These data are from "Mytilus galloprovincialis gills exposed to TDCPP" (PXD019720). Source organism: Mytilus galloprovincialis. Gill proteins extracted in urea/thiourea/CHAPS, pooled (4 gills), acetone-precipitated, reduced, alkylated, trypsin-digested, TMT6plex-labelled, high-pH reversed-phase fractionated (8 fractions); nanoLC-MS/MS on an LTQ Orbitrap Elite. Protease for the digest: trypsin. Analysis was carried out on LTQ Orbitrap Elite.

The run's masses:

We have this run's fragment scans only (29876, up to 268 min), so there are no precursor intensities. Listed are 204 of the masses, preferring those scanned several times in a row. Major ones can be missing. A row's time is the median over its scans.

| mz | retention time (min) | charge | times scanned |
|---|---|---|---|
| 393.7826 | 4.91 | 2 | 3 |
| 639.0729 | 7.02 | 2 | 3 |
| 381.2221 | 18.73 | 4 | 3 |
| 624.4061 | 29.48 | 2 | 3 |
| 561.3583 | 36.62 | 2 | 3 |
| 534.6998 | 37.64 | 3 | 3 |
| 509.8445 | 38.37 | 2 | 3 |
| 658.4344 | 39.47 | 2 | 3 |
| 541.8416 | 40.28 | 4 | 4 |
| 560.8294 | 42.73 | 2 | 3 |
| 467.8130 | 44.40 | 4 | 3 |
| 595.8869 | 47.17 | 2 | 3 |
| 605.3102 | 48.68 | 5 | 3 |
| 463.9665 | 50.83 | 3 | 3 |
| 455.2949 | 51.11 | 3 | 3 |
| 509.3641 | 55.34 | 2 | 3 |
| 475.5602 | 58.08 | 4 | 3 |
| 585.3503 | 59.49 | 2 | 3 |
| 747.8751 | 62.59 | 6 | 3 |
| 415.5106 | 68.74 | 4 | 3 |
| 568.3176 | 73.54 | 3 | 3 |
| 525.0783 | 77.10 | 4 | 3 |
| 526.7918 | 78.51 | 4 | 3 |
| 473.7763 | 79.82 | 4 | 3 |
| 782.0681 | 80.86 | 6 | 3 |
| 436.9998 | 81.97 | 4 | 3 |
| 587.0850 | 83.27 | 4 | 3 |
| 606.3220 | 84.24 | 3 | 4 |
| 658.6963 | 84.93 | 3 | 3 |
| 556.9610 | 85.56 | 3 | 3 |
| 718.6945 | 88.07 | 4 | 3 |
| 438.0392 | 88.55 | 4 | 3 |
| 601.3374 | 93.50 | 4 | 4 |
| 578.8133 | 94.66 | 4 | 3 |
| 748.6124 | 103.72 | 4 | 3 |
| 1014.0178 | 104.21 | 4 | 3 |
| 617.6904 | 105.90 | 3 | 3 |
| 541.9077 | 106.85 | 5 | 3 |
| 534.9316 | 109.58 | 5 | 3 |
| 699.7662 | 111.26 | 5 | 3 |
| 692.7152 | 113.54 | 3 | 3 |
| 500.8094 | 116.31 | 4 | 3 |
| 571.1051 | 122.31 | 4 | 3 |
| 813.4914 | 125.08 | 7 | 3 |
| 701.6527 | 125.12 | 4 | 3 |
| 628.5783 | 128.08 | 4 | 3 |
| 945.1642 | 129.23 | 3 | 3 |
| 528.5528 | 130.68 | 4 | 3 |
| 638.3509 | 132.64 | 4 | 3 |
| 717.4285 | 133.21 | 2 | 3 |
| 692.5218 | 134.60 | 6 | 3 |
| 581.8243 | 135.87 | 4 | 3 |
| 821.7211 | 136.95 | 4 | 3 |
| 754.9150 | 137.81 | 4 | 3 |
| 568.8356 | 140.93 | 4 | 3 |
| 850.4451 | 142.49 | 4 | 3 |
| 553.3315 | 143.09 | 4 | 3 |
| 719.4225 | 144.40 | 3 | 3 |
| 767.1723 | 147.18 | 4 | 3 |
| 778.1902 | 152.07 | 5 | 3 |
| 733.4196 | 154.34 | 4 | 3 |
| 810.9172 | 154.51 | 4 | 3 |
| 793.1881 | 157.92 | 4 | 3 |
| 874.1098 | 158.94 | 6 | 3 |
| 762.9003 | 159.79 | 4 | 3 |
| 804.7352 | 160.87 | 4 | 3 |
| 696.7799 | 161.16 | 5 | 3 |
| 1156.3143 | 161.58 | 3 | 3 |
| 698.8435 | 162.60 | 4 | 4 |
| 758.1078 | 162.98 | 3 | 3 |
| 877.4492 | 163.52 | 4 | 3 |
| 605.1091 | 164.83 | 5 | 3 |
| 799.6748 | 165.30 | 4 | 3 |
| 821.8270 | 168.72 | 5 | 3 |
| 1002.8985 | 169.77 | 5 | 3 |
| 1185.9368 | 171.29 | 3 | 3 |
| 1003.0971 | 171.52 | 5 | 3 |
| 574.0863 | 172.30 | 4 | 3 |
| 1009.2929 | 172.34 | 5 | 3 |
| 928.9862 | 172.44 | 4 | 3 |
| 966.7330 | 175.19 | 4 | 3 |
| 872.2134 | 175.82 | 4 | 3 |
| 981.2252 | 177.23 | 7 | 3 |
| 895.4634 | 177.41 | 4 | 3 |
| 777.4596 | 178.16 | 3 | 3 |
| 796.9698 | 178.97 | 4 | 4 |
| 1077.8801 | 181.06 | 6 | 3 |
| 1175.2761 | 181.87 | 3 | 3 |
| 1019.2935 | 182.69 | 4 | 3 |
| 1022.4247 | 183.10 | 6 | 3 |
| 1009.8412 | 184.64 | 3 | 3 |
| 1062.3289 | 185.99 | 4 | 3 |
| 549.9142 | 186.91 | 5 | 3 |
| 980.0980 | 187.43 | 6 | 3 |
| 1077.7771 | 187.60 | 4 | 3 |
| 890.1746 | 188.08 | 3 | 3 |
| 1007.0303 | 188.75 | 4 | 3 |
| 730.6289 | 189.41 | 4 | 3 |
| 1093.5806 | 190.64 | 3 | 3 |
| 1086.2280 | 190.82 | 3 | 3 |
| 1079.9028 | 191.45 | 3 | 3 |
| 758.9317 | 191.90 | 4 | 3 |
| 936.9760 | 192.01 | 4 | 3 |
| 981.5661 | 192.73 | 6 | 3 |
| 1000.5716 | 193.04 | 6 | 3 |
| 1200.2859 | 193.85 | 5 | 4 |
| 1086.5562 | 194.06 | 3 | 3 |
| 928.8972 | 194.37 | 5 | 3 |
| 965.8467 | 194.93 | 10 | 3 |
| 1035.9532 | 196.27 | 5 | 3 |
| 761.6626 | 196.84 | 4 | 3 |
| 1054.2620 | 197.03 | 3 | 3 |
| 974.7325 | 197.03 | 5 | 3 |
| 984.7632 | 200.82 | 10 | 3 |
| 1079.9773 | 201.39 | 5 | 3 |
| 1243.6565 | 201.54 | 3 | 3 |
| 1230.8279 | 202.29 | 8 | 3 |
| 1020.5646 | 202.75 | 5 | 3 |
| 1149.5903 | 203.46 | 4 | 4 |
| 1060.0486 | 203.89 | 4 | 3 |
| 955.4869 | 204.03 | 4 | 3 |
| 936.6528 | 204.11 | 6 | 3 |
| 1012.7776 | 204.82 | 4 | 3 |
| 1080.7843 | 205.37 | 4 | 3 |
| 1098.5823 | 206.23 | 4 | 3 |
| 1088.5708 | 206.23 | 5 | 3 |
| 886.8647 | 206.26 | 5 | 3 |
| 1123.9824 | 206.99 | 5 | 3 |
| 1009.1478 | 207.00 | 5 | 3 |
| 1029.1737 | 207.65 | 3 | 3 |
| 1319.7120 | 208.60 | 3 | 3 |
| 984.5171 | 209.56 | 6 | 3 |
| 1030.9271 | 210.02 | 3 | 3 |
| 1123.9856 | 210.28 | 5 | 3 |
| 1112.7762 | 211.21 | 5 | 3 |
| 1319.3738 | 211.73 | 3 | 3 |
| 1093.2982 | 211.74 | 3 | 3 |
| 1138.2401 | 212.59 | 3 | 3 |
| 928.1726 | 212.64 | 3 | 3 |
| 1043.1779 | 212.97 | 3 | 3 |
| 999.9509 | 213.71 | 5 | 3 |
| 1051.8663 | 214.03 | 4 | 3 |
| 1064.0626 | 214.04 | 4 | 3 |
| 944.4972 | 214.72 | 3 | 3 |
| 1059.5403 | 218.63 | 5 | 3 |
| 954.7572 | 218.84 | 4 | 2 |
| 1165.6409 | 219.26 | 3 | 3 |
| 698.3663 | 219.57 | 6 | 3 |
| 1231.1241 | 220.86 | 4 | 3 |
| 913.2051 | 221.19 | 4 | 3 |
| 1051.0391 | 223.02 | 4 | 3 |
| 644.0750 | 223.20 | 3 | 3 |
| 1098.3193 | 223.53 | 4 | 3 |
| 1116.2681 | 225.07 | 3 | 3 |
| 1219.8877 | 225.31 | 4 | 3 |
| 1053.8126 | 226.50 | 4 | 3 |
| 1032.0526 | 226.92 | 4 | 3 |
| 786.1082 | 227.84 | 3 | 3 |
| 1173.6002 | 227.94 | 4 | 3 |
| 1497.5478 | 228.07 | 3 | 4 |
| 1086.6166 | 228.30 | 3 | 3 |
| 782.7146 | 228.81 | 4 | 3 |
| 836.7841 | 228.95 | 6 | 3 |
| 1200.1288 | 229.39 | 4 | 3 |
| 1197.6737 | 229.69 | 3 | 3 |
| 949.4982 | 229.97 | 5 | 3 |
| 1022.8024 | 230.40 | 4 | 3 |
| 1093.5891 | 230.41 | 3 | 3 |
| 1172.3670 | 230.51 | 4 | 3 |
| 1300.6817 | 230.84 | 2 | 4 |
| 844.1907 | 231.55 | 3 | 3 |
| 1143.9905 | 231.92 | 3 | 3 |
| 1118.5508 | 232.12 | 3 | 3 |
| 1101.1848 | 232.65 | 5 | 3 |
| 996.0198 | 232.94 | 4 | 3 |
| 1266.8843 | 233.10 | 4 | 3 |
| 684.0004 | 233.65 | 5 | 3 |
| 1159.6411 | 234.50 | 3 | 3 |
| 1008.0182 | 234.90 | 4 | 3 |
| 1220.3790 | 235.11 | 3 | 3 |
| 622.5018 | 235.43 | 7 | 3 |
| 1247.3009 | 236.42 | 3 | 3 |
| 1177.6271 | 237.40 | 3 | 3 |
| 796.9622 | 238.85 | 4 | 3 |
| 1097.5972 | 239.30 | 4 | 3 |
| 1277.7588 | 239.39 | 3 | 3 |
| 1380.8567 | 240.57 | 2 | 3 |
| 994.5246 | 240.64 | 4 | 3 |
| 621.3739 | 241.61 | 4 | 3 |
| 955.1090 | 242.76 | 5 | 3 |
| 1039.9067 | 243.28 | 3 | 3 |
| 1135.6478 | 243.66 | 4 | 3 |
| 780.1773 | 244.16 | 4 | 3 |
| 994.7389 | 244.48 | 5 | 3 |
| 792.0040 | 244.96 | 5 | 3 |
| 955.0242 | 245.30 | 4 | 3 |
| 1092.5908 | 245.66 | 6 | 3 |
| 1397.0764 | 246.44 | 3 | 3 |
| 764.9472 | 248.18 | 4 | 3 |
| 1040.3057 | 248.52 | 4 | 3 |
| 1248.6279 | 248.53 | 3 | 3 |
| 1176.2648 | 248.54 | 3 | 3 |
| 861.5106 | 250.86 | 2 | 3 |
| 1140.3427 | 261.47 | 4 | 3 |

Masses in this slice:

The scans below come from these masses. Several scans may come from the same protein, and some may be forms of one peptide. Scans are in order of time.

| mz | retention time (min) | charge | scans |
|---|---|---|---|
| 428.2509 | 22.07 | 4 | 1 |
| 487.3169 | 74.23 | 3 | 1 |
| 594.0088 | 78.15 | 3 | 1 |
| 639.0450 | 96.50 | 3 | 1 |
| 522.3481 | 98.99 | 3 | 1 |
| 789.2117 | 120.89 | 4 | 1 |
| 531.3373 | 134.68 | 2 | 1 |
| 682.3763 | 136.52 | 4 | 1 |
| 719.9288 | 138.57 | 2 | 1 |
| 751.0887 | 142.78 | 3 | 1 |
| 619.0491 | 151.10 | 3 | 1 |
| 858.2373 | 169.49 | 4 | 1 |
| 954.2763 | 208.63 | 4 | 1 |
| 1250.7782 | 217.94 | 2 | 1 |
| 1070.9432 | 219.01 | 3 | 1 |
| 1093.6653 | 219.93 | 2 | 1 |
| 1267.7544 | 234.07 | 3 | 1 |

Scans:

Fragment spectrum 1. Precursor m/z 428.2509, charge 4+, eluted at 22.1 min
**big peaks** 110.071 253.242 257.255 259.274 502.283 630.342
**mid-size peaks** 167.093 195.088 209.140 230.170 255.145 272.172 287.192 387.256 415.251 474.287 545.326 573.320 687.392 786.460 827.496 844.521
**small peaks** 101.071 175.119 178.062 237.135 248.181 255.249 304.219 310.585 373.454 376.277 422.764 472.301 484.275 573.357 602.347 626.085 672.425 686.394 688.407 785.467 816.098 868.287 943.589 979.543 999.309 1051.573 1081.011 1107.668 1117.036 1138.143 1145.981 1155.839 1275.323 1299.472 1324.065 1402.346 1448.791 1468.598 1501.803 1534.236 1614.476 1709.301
Fragment matches: 175.119 y1 +R; 272.172 y2 +P; 844.521 y5 +SQK[TMT6plex]; 422.764 y5(2+); 943.589 y6 +V; 472.301 y6(2+); 287.192 b1 +[TMT6plex]-G; 415.251 b2 +Q; 502.283 b3 +S; 573.320 b4 +A; 630.342 b5 +G; 255.145 y2-NH3; 827.496 y5-NH3; 484.275 b3-H2O; 387.256 a2; 474.287 a3; 545.326 a4; 602.347 a5; 167.093 internal-GH-CO; 195.088 internal-GH; 209.140 internal-HV-CO; 237.135 internal-HV; 573.357 internal-SQK[TMT6plex]; 672.425 internal-VSQK[TMT6plex]; 101.071 Q immonium; 110.071 H immonium; 230.170 whole tag
ID: [TMT6plex]-GQSAGHVSQK[TMT6plex]PR (firm)

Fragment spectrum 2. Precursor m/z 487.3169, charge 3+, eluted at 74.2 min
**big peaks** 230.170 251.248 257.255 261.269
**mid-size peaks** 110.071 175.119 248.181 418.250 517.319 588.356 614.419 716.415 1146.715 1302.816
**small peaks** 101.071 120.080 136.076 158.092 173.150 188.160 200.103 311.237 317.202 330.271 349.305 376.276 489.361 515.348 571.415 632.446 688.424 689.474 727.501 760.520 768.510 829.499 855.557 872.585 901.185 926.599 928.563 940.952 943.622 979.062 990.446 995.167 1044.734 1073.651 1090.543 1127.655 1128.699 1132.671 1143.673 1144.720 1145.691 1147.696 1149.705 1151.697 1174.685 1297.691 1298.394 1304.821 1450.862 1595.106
Fragment matches: 175.119 y1 +R; 872.585 y5; 943.622 y6 +A; 317.202 b1 +[TMT6plex]-S; 418.250 b2 +T; 517.319 b3 +V; 588.356 b4 +A; 716.415 b5 +Q; 829.499 b6 +I; 928.563 b7 +V; 158.092 y1-NH3; 515.348 y2-NH3; 614.419 y3-NH3; 727.501 y4-NH3; 855.557 y5-NH3; 926.599 y6-NH3; 688.424 a5; 101.071 Q immonium; 230.170 whole tag
ID: [TMT6plex]-STVAQIVK[TMT6plex]R (firm)

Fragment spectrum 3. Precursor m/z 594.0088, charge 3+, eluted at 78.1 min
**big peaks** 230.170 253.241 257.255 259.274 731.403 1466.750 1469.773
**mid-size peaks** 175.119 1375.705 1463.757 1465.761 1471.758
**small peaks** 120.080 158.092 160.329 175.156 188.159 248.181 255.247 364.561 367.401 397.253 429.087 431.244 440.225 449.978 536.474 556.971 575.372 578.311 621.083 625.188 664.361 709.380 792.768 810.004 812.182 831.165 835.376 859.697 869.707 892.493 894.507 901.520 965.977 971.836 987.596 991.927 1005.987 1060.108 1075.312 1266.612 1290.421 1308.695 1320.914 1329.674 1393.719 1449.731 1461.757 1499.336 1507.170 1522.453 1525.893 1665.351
Fragment matches: 175.119 y1 +R; 731.403 y7; 431.244 b3 +[TMT6plex]-SGG; 578.311 b4 +F; 158.092 y1-NH3; 120.080 F immonium; 230.170 whole tag
ID: [TMT6plex]-SGGFNK[TMT6plex]PTISSAR (good)

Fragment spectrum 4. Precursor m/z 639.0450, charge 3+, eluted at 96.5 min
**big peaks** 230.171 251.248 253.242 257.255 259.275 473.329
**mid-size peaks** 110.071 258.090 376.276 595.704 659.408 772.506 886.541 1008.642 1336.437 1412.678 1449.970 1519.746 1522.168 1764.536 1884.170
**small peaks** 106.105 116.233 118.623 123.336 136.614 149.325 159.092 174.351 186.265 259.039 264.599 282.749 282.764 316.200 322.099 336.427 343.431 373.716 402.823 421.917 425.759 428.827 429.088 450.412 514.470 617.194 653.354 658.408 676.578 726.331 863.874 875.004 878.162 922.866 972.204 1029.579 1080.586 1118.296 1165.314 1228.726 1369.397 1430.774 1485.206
Fragment matches: 376.276 y1 +K[TMT6plex]; 473.329 y2 +P; 659.408 y3 +W; 1029.579 y6 +PC[Carbamidomethyl]I; 772.506 b3 +[TMT6plex]-K[TMT6plex]QG; 159.092 W immonium; 230.171 whole tag
ID: [TMT6plex]-K[TMT6plex]QGNPC[Carbamidomethyl]IWPK[TMT6plex] (fair)

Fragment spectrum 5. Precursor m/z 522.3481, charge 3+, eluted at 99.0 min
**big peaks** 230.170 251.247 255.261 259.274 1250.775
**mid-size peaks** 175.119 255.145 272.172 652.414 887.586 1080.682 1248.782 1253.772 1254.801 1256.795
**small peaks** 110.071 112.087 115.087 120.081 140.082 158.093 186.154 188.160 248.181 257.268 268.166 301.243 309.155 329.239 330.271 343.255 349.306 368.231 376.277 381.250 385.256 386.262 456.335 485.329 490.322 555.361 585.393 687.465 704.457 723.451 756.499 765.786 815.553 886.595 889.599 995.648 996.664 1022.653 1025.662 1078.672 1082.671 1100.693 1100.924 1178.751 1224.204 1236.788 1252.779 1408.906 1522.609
Fragment matches: 175.119 y1 +R; 272.172 y2 +P; 385.256 y3 +I; 555.361 y5 +GI; 652.414 y6 +P; 723.451 y7 +A; 329.239 b1 +[TMT6plex]-V; 386.262 b2 +G; 485.329 b3 +V; 158.093 y1-NH3; 255.145 y2-NH3; 368.231 y3-NH3; 301.243 a1; 112.087 R-NH3 immonium; 230.170 whole tag
ID: [TMT6plex]-VGVK[TMT6plex]APGIIPR (firm)

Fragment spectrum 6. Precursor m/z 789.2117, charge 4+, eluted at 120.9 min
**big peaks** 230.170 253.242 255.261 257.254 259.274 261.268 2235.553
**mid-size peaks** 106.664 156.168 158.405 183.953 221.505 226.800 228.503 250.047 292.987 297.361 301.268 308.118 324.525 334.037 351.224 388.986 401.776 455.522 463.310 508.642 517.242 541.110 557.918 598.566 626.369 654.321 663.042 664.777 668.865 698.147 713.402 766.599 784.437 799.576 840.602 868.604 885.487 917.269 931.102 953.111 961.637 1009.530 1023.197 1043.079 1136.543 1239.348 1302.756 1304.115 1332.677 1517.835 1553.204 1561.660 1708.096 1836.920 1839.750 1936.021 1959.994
Fragment matches: 463.310 y2 +SK[TMT6plex]; 626.369 y3 +Y; 713.402 y4 +S; 784.437 y5 +A; 885.487 y6 +T; 868.604 b4; 840.602 a4; 230.170 whole tag
ID: [TMT6plex]-LK[TMT6plex]PAPPPPPERPYSIAVTASYSK[TMT6plex] (good)

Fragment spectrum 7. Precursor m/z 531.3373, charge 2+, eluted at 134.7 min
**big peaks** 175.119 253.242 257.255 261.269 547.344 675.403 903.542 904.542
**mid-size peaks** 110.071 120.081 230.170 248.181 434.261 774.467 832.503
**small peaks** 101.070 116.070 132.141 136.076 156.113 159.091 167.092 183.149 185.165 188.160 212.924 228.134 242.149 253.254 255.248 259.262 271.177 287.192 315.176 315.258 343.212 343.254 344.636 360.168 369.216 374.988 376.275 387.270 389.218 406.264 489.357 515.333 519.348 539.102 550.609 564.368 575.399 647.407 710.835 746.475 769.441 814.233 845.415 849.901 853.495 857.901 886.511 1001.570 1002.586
Fragment matches: 175.119 y1 +R; 387.270 y3 +VL; 515.333 y4 +Q; 287.192 b1 +[TMT6plex]-G; 434.261 b2 +F; 547.344 b3 +L; 675.403 b4 +Q; 774.467 b5 +V; 271.177 y2-NH3; 406.264 a2; 519.348 a3; 647.407 a4; 746.475 a5; 389.218 internal-FLQ; 101.070 Q immonium; 120.081 F immonium; 230.170 whole tag
ID: [TMT6plex]-GFLQVLR (fair)

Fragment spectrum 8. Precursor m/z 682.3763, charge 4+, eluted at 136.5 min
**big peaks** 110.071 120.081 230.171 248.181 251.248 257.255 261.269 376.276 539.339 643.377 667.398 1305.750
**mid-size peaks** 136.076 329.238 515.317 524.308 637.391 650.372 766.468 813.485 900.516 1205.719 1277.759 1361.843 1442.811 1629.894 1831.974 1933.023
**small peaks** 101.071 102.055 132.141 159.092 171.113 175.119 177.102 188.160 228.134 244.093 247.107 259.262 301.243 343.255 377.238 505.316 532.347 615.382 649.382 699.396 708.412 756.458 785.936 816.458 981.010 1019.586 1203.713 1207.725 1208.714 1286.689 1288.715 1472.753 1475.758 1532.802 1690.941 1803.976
Fragment matches: 376.276 y1 +K[TMT6plex]; 539.339 y2 +Y; 667.398 y3 +Q; 766.468 y4 +V; 377.238 b1 +[TMT6plex]-F; 524.308 b2 +F; 637.391 b3 +L; 1305.750 b9; 1442.811 b10 +H; 785.936 b12(2+) +AG; 1831.974 b14 +FN; 981.010 b15(2+) +E; 650.372 y3-NH3; 1288.715 b9-NH3; 1277.759 a9; 1803.976 a14; 101.071 Q immonium; 102.055 E immonium; 110.071 H immonium; 120.081 F immonium; 136.076 Y immonium; 230.171 whole tag
ID: [TMT6plex]-FFLSNTRPLHAGFNEVQYK[TMT6plex] (firm)

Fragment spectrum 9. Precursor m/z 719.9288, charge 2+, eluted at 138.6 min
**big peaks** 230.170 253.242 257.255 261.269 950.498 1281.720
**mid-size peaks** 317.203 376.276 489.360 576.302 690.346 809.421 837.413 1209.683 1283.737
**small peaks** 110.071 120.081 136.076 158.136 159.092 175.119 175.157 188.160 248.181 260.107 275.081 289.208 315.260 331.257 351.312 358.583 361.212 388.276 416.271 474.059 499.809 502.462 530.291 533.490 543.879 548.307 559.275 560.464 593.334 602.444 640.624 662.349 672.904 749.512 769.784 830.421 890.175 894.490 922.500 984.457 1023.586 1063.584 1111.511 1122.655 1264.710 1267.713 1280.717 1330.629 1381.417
Fragment matches: 376.276 y1 +K[TMT6plex]; 489.360 y2 +I; 602.444 y3 +L; 749.512 y4 +F; 1023.586 y6 +C[Carbamidomethyl]N; 1122.655 y7 +V; 317.203 b1 +[TMT6plex]-S; 416.271 b2 +V; 576.302 b3 +C[Carbamidomethyl]; 690.346 b4 +N; 837.413 b5 +F; 950.498 b6 +L; 1063.584 b7 +I; 289.208 a1; 388.276 a2; 548.307 a3; 662.349 a4; 809.421 a5; 922.500 a6; 120.081 F immonium; 230.170 whole tag
ID: [TMT6plex]-SVC[Carbamidomethyl]NFLIK[TMT6plex] (firm)

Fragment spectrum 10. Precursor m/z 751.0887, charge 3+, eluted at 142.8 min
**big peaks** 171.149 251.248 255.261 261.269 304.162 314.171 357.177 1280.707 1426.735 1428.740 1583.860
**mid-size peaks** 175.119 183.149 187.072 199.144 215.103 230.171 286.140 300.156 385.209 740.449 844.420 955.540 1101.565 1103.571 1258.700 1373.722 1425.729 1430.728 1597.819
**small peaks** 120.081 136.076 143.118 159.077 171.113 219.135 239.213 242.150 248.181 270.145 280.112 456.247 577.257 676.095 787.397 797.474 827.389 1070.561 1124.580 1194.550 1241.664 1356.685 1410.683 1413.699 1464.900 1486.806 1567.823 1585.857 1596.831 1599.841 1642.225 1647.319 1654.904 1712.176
Fragment matches: 175.119 y1 +R; 304.162 y2 +E; 577.257 y5 +GTD; 787.397 y7 +PL; 844.420 y8 +G; 1258.700 y10 +GK[TMT6plex]; 1373.722 y11 +D; 1486.806 y12 +I; 1583.860 y13 +P; 199.144 b2 +VV; 314.171 b3 +D; 385.209 b4 +A; 827.389 y8-NH3; 1241.664 y10-NH3; 1356.685 y11-NH3; 171.149 a2; 242.150 internal-ALG; 286.140 internal-VDA; 300.156 internal-DAL; 357.177 internal-DALG; 740.449 internal-PIDGK[TMT6plex]; 797.474 internal-PIDGK[TMT6plex]G; 230.171 whole tag
ID: VVDALGIPIDGK[TMT6plex]GPLGTDER (firm)

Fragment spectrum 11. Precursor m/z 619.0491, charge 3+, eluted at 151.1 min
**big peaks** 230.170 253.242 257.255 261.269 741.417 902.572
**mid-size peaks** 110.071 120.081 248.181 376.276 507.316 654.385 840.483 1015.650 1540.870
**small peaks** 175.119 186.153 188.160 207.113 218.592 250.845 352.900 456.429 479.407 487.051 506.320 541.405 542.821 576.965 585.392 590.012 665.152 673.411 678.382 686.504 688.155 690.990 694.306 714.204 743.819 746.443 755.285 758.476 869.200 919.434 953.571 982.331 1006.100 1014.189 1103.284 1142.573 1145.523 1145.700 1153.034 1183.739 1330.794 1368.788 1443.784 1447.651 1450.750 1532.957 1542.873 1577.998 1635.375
Fragment matches: 376.276 y1 +K[TMT6plex]; 507.316 y2 +M; 654.385 y3 +F; 741.417 y4 +S; 840.483 y5 +V; 953.571 y6 +L; 686.504 b2 +[TMT6plex]-K[TMT6plex]V; 902.572 b4 +TD; 1015.650 b5 +L; 1183.739 b7-H2O; 120.081 F immonium; 230.170 whole tag
ID: [TMT6plex]-K[TMT6plex]VTDLVSFMK[TMT6plex] (firm)

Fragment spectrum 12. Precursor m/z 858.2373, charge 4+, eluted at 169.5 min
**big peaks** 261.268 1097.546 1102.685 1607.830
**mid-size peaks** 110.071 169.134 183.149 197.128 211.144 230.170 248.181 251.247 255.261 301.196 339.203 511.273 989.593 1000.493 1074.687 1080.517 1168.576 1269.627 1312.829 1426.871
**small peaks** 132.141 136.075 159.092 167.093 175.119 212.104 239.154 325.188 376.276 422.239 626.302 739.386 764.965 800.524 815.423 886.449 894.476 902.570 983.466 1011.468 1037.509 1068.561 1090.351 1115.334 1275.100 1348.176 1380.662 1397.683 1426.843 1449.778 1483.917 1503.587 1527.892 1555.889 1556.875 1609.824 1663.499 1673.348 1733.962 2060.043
Fragment matches: 175.119 y1 +R; 511.273 y4 +AHQ; 626.302 y5 +D; 739.386 y6 +L; 886.449 y7 +F; 1000.493 y8 +N; 1097.546 y9 +P; 1168.576 y10 +A; 1269.627 y11 +T; 1397.683 y12 +Q; 1607.830 y14 +PL; 902.570 b4; 989.593 b5 +S; 1102.685 b6 +I; 1312.829 b8 +PL; 1426.871 b9 +N; 1527.892 b10 +T; 983.466 y8-NH3; 1080.517 y9-NH3; 1380.662 y12-NH3; 894.476 y16-H2O(2+); 1555.889 b25-NH3(2+); 1074.687 a6; 169.134 internal-PV-CO; 183.149 internal-IP-CO; 197.128 internal-PV; 211.144 internal-IP; 212.104 internal-PN; 325.188 internal-PLN; 339.203 internal-PLQ; 110.071 H immonium; 230.170 whole tag
ID: [TMT6plex]-SLK[TMT6plex]DSIPLNTPVVPLQTAPNFLDAHQR (firm)

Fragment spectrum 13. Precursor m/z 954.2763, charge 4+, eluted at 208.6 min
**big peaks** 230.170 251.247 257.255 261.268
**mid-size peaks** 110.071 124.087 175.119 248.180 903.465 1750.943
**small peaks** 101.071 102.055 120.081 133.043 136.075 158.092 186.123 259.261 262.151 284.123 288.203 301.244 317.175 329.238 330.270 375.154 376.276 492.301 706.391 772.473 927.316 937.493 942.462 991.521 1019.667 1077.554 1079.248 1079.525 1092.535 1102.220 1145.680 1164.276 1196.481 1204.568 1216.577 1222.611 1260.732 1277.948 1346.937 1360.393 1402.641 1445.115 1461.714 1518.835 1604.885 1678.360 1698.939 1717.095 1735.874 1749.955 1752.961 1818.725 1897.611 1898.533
Fragment matches: 175.119 y1 +R; 903.465 y8; 1260.732 y9 +K[TMT6plex]; 1604.885 y13; 329.238 b1 +[TMT6plex]-V; 492.301 b2 +Y; 1019.667 b5 +GLK[TMT6plex]; 158.092 y1-NH3; 301.244 a1; 101.071 Q immonium; 102.055 E immonium; 120.081 F immonium; 136.075 Y immonium; 230.170 whole tag
ID: [TMT6plex]-VYGLK[TMT6plex]NIQAEEMVEFSSGLK[TMT6plex]GMALNLER (good)

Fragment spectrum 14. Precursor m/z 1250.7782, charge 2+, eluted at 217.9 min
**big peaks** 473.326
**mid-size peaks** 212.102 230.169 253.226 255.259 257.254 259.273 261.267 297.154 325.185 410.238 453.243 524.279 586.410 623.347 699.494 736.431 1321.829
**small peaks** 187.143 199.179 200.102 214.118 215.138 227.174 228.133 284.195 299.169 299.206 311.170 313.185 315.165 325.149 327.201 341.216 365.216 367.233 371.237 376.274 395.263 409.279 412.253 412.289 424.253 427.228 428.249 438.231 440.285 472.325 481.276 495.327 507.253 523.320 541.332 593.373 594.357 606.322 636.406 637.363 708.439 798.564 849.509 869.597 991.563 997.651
Fragment matches: 376.274 y1 +K[TMT6plex]; 473.326 y2 +P; 586.410 y3 +L; 699.494 y4 +L; 798.564 y5 +V; 869.597 y6 +A; 997.651 y7 +Q; 1321.829 y10 +PNI; 227.174 b2 +LL; 284.195 b3 +G; 341.216 b4 +G; 440.285 b5 +V; 541.332 b6 +T; 523.320 b6-H2O; 636.406 b7-H2O; 199.179 a2; 412.289 a5; 214.118 internal-GGV; 228.133 internal-LGG; 299.169 internal-QAV; 313.185 internal-IAQ; 315.165 internal-GGVT; 325.185 internal-LPN; 327.201 internal-LGGV; 367.233 internal-GVLP; 412.253 internal-IQAV; 424.253 internal-VLPN; 427.228 internal-NIQA; 453.243 internal-PNIQ; 524.279 internal-PNIQA; 623.347 internal-PNIQAV; 230.169 whole tag
ID: LLGGVTIAQGGVLPNIQAVLLPK[TMT6plex] (firm)

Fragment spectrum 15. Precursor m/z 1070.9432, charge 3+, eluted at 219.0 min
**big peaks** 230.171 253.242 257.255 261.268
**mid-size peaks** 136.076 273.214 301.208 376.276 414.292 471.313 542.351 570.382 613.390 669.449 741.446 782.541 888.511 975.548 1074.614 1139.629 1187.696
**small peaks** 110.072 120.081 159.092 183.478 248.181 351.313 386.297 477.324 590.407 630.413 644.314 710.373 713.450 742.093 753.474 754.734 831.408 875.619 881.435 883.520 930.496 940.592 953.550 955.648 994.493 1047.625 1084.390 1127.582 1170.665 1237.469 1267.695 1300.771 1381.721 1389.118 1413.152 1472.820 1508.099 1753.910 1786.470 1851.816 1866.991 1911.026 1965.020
Fragment matches: 376.276 y1 +K[TMT6plex]; 477.324 y2 +T; 590.407 y3 +L; 753.474 y4 +Y; 953.550 y6 +AE; 1139.629 y7 +W; 1267.695 y8 +Q; 1381.721 y9 +N; 1911.026 y12 +GDK[TMT6plex]; 301.208 b1 +[TMT6plex]-A; 414.292 b2 +L; 542.351 b3 +Q; 613.390 b4 +A; 741.446 b5 +Q; 888.511 b6 +F; 975.548 b7 +S; 1074.614 b8 +V; 1187.696 b9 +L; 1300.771 b10 +L; 1472.820 b12 +GD; 1170.665 b9-NH3; 273.214 a1; 386.297 a2; 713.450 a5; 120.081 F immonium; 136.076 Y immonium; 159.092 W immonium; 230.171 whole tag
ID: [TMT6plex]-ALQAQFSVLLGDK[TMT6plex]NQWAEYLTK[TMT6plex] (firm)

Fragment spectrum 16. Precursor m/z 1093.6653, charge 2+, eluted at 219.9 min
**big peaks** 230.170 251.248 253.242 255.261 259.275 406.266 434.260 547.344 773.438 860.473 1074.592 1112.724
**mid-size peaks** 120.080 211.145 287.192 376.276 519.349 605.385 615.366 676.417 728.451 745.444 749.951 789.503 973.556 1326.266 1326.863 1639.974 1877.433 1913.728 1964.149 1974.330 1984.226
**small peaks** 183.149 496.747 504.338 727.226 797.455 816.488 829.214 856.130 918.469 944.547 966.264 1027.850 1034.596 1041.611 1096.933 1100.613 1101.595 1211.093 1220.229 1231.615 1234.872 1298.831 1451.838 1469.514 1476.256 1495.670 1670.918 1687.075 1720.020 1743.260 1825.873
Fragment matches: 376.276 y1 +K[TMT6plex]; 504.338 y2 +Q; 605.385 y3 +T; 676.417 y4 +A; 789.503 y5 +L; 1112.724 y8 +PLL; 1326.863 y10 +LT; 1639.974 y13 +PES; 287.192 b1 +[TMT6plex]-G; 434.260 b2 +F; 547.344 b3 +L; 773.438 b5 +PE; 860.473 b6 +S; 973.556 b7 +L; 406.266 a2; 519.349 a3; 745.444 a5; 183.149 internal-LP-CO; 211.145 internal-LP; 120.080 F immonium; 230.170 whole tag
ID: [TMT6plex]-GFLPESLTPLLLATQK[TMT6plex] (fair)

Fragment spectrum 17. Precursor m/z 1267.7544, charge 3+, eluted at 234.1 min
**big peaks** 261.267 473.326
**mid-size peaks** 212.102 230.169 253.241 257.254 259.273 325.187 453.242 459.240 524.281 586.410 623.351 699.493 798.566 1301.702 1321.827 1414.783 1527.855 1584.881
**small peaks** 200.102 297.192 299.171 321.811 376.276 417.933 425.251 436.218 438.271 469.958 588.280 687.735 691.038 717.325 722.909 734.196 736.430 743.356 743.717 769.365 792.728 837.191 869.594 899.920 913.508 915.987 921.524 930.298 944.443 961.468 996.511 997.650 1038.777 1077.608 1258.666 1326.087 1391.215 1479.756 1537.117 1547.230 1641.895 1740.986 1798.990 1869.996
Relative to scan 14, this peptide measures about 1300.70 Da heavier. Recurring here: that scan's y1, y2, y3, y4, y5, y6, y7 and y10. Shifted by that mass: that scan's b2 to 1527.855 (b9 here), b3 to 1584.881 (b10 here), b4 to 1641.895 (b11 here), b5 to 1740.986 (b12 here).
Fragment matches: 376.276 y1 +K[TMT6plex]; 473.326 y2 +P; 586.410 y3 +L; 699.493 y4 +L; 798.566 y5 +V; 869.594 y6 +A; 997.650 y7 +Q; 1321.827 y10 +PNI; 459.240 b2 +[TMT6plex]-ND; 588.280 b3 +E; 717.325 b4 +E; 944.443 b6 +LN; 1301.702 b7 +K[TMT6plex]; 1414.783 b8 +L; 1527.855 b9 +L; 1584.881 b10 +G; 1641.895 b11 +G; 1740.986 b12 +V; 921.524 b13(2+) +T; 1077.608 b16(2+) +IAQ; 200.102 internal-AQ; 212.102 internal-PN; 299.171 internal-QAV; 325.187 internal-LPN; 438.271 internal-LPNI; 453.242 internal-PNIQ; 524.281 internal-PNIQA; 623.351 internal-PNIQAV; 230.169 whole tag
ID: [TMT6plex]-NDEELNK[TMT6plex]LLGGVTIAQGGVLPNIQAVLLPK[TMT6plex] (firm)

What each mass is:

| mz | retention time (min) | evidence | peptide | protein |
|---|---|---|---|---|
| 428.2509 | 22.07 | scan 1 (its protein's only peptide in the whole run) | [TMT6plex]-GQSAGHVSQK[TMT6plex]PR | Uncharacterized protein (A0A8B6EI79) (rests on one peptide) |
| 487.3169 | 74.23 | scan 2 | [TMT6plex]-STVAQIVK[TMT6plex]R | ATP synthase subunit alpha (A0A8B6CRC1) |
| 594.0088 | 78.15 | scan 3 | [TMT6plex]-SGGFNK[TMT6plex]PTISSAR | Syntaxin-binding protein 1 (A0A8B6GDM0) |
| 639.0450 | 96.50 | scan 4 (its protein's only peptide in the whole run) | [TMT6plex]-K[TMT6plex]QGNPC[Carbamidomethyl]IWPK[TMT6plex] (uncertain) | UNC-45/Cro1/She4 central domain-containing protein (A0A8B6ECI2), if the peptide is right (rests on one peptide) |
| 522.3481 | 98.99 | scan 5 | [TMT6plex]-VGVK[TMT6plex]APGIIPR | ATP synthase subunit alpha (A0A8B6CRC1) |
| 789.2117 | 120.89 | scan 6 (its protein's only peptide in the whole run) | [TMT6plex]-LK[TMT6plex]PAPPPPPERPYSIAVTASYSK[TMT6plex] | Uncharacterized protein (A0A8B6EVR0) (rests on one peptide) |
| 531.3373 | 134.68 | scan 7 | [TMT6plex]-GFLQVLR (uncertain) | Ion transport domain-containing protein (A0A8B6GIP7), if the peptide is right |
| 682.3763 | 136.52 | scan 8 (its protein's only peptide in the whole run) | [TMT6plex]-FFLSNTRPLHAGFNEVQYK[TMT6plex] | Uncharacterized protein (A0A8B6GUH6) (rests on one peptide) |
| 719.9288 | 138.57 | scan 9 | [TMT6plex]-SVC[Carbamidomethyl]NFLIK[TMT6plex] | Ion transport domain-containing protein (A0A8B6GIP7) |
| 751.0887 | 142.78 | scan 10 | VVDALGIPIDGK[TMT6plex]GPLGTDER | ATP synthase subunit alpha (A0A8B6CRC1) |
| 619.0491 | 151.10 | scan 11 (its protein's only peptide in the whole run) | [TMT6plex]-K[TMT6plex]VTDLVSFMK[TMT6plex] | Protein disulfide isomerase family A, member 5 (A0A8B6H751) (rests on one peptide) |
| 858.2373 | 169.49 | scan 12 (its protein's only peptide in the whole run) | [TMT6plex]-SLK[TMT6plex]DSIPLNTPVVPLQTAPNFLDAHQR | Dynein heavy chain, axonemal (A0A8B6GK18) (rests on one peptide) |
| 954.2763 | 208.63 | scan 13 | [TMT6plex]-VYGLK[TMT6plex]NIQAEEMVEFSSGLK[TMT6plex]GMALNLER | ATP synthase subunit alpha (A0A8B6CRC1) |
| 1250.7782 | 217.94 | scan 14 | LLGGVTIAQGGVLPNIQAVLLPK[TMT6plex] | Histone H2A (A0A8B6GK42) |
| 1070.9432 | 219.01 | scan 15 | [TMT6plex]-ALQAQFSVLLGDK[TMT6plex]NQWAEYLTK[TMT6plex] | Cilia- and flagella-associated protein 44 (A0A8B6HGZ8) |
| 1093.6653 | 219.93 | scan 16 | [TMT6plex]-GFLPESLTPLLLATQK[TMT6plex] (uncertain) | - |
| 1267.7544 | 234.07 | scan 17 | [TMT6plex]-NDEELNK[TMT6plex]LLGGVTIAQGGVLPNIQAVLLPK[TMT6plex] | Histone H2A (A0A8B6GK42) |

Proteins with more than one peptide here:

- Scans 2, 5, 10 and 13: 4 peptides of ATP synthase subunit alpha (MGAL_10B056553, A0A8B6CRC1). These scans cover residues 82-109, 148-167, 170-180 and 252-260 of its 551 residues.
- Scans 14 and 17: 2 peptides of Histone H2A (MGAL_10B025022, A0A8B6GK42). These scans cover residues 89-118 of its 134 residues.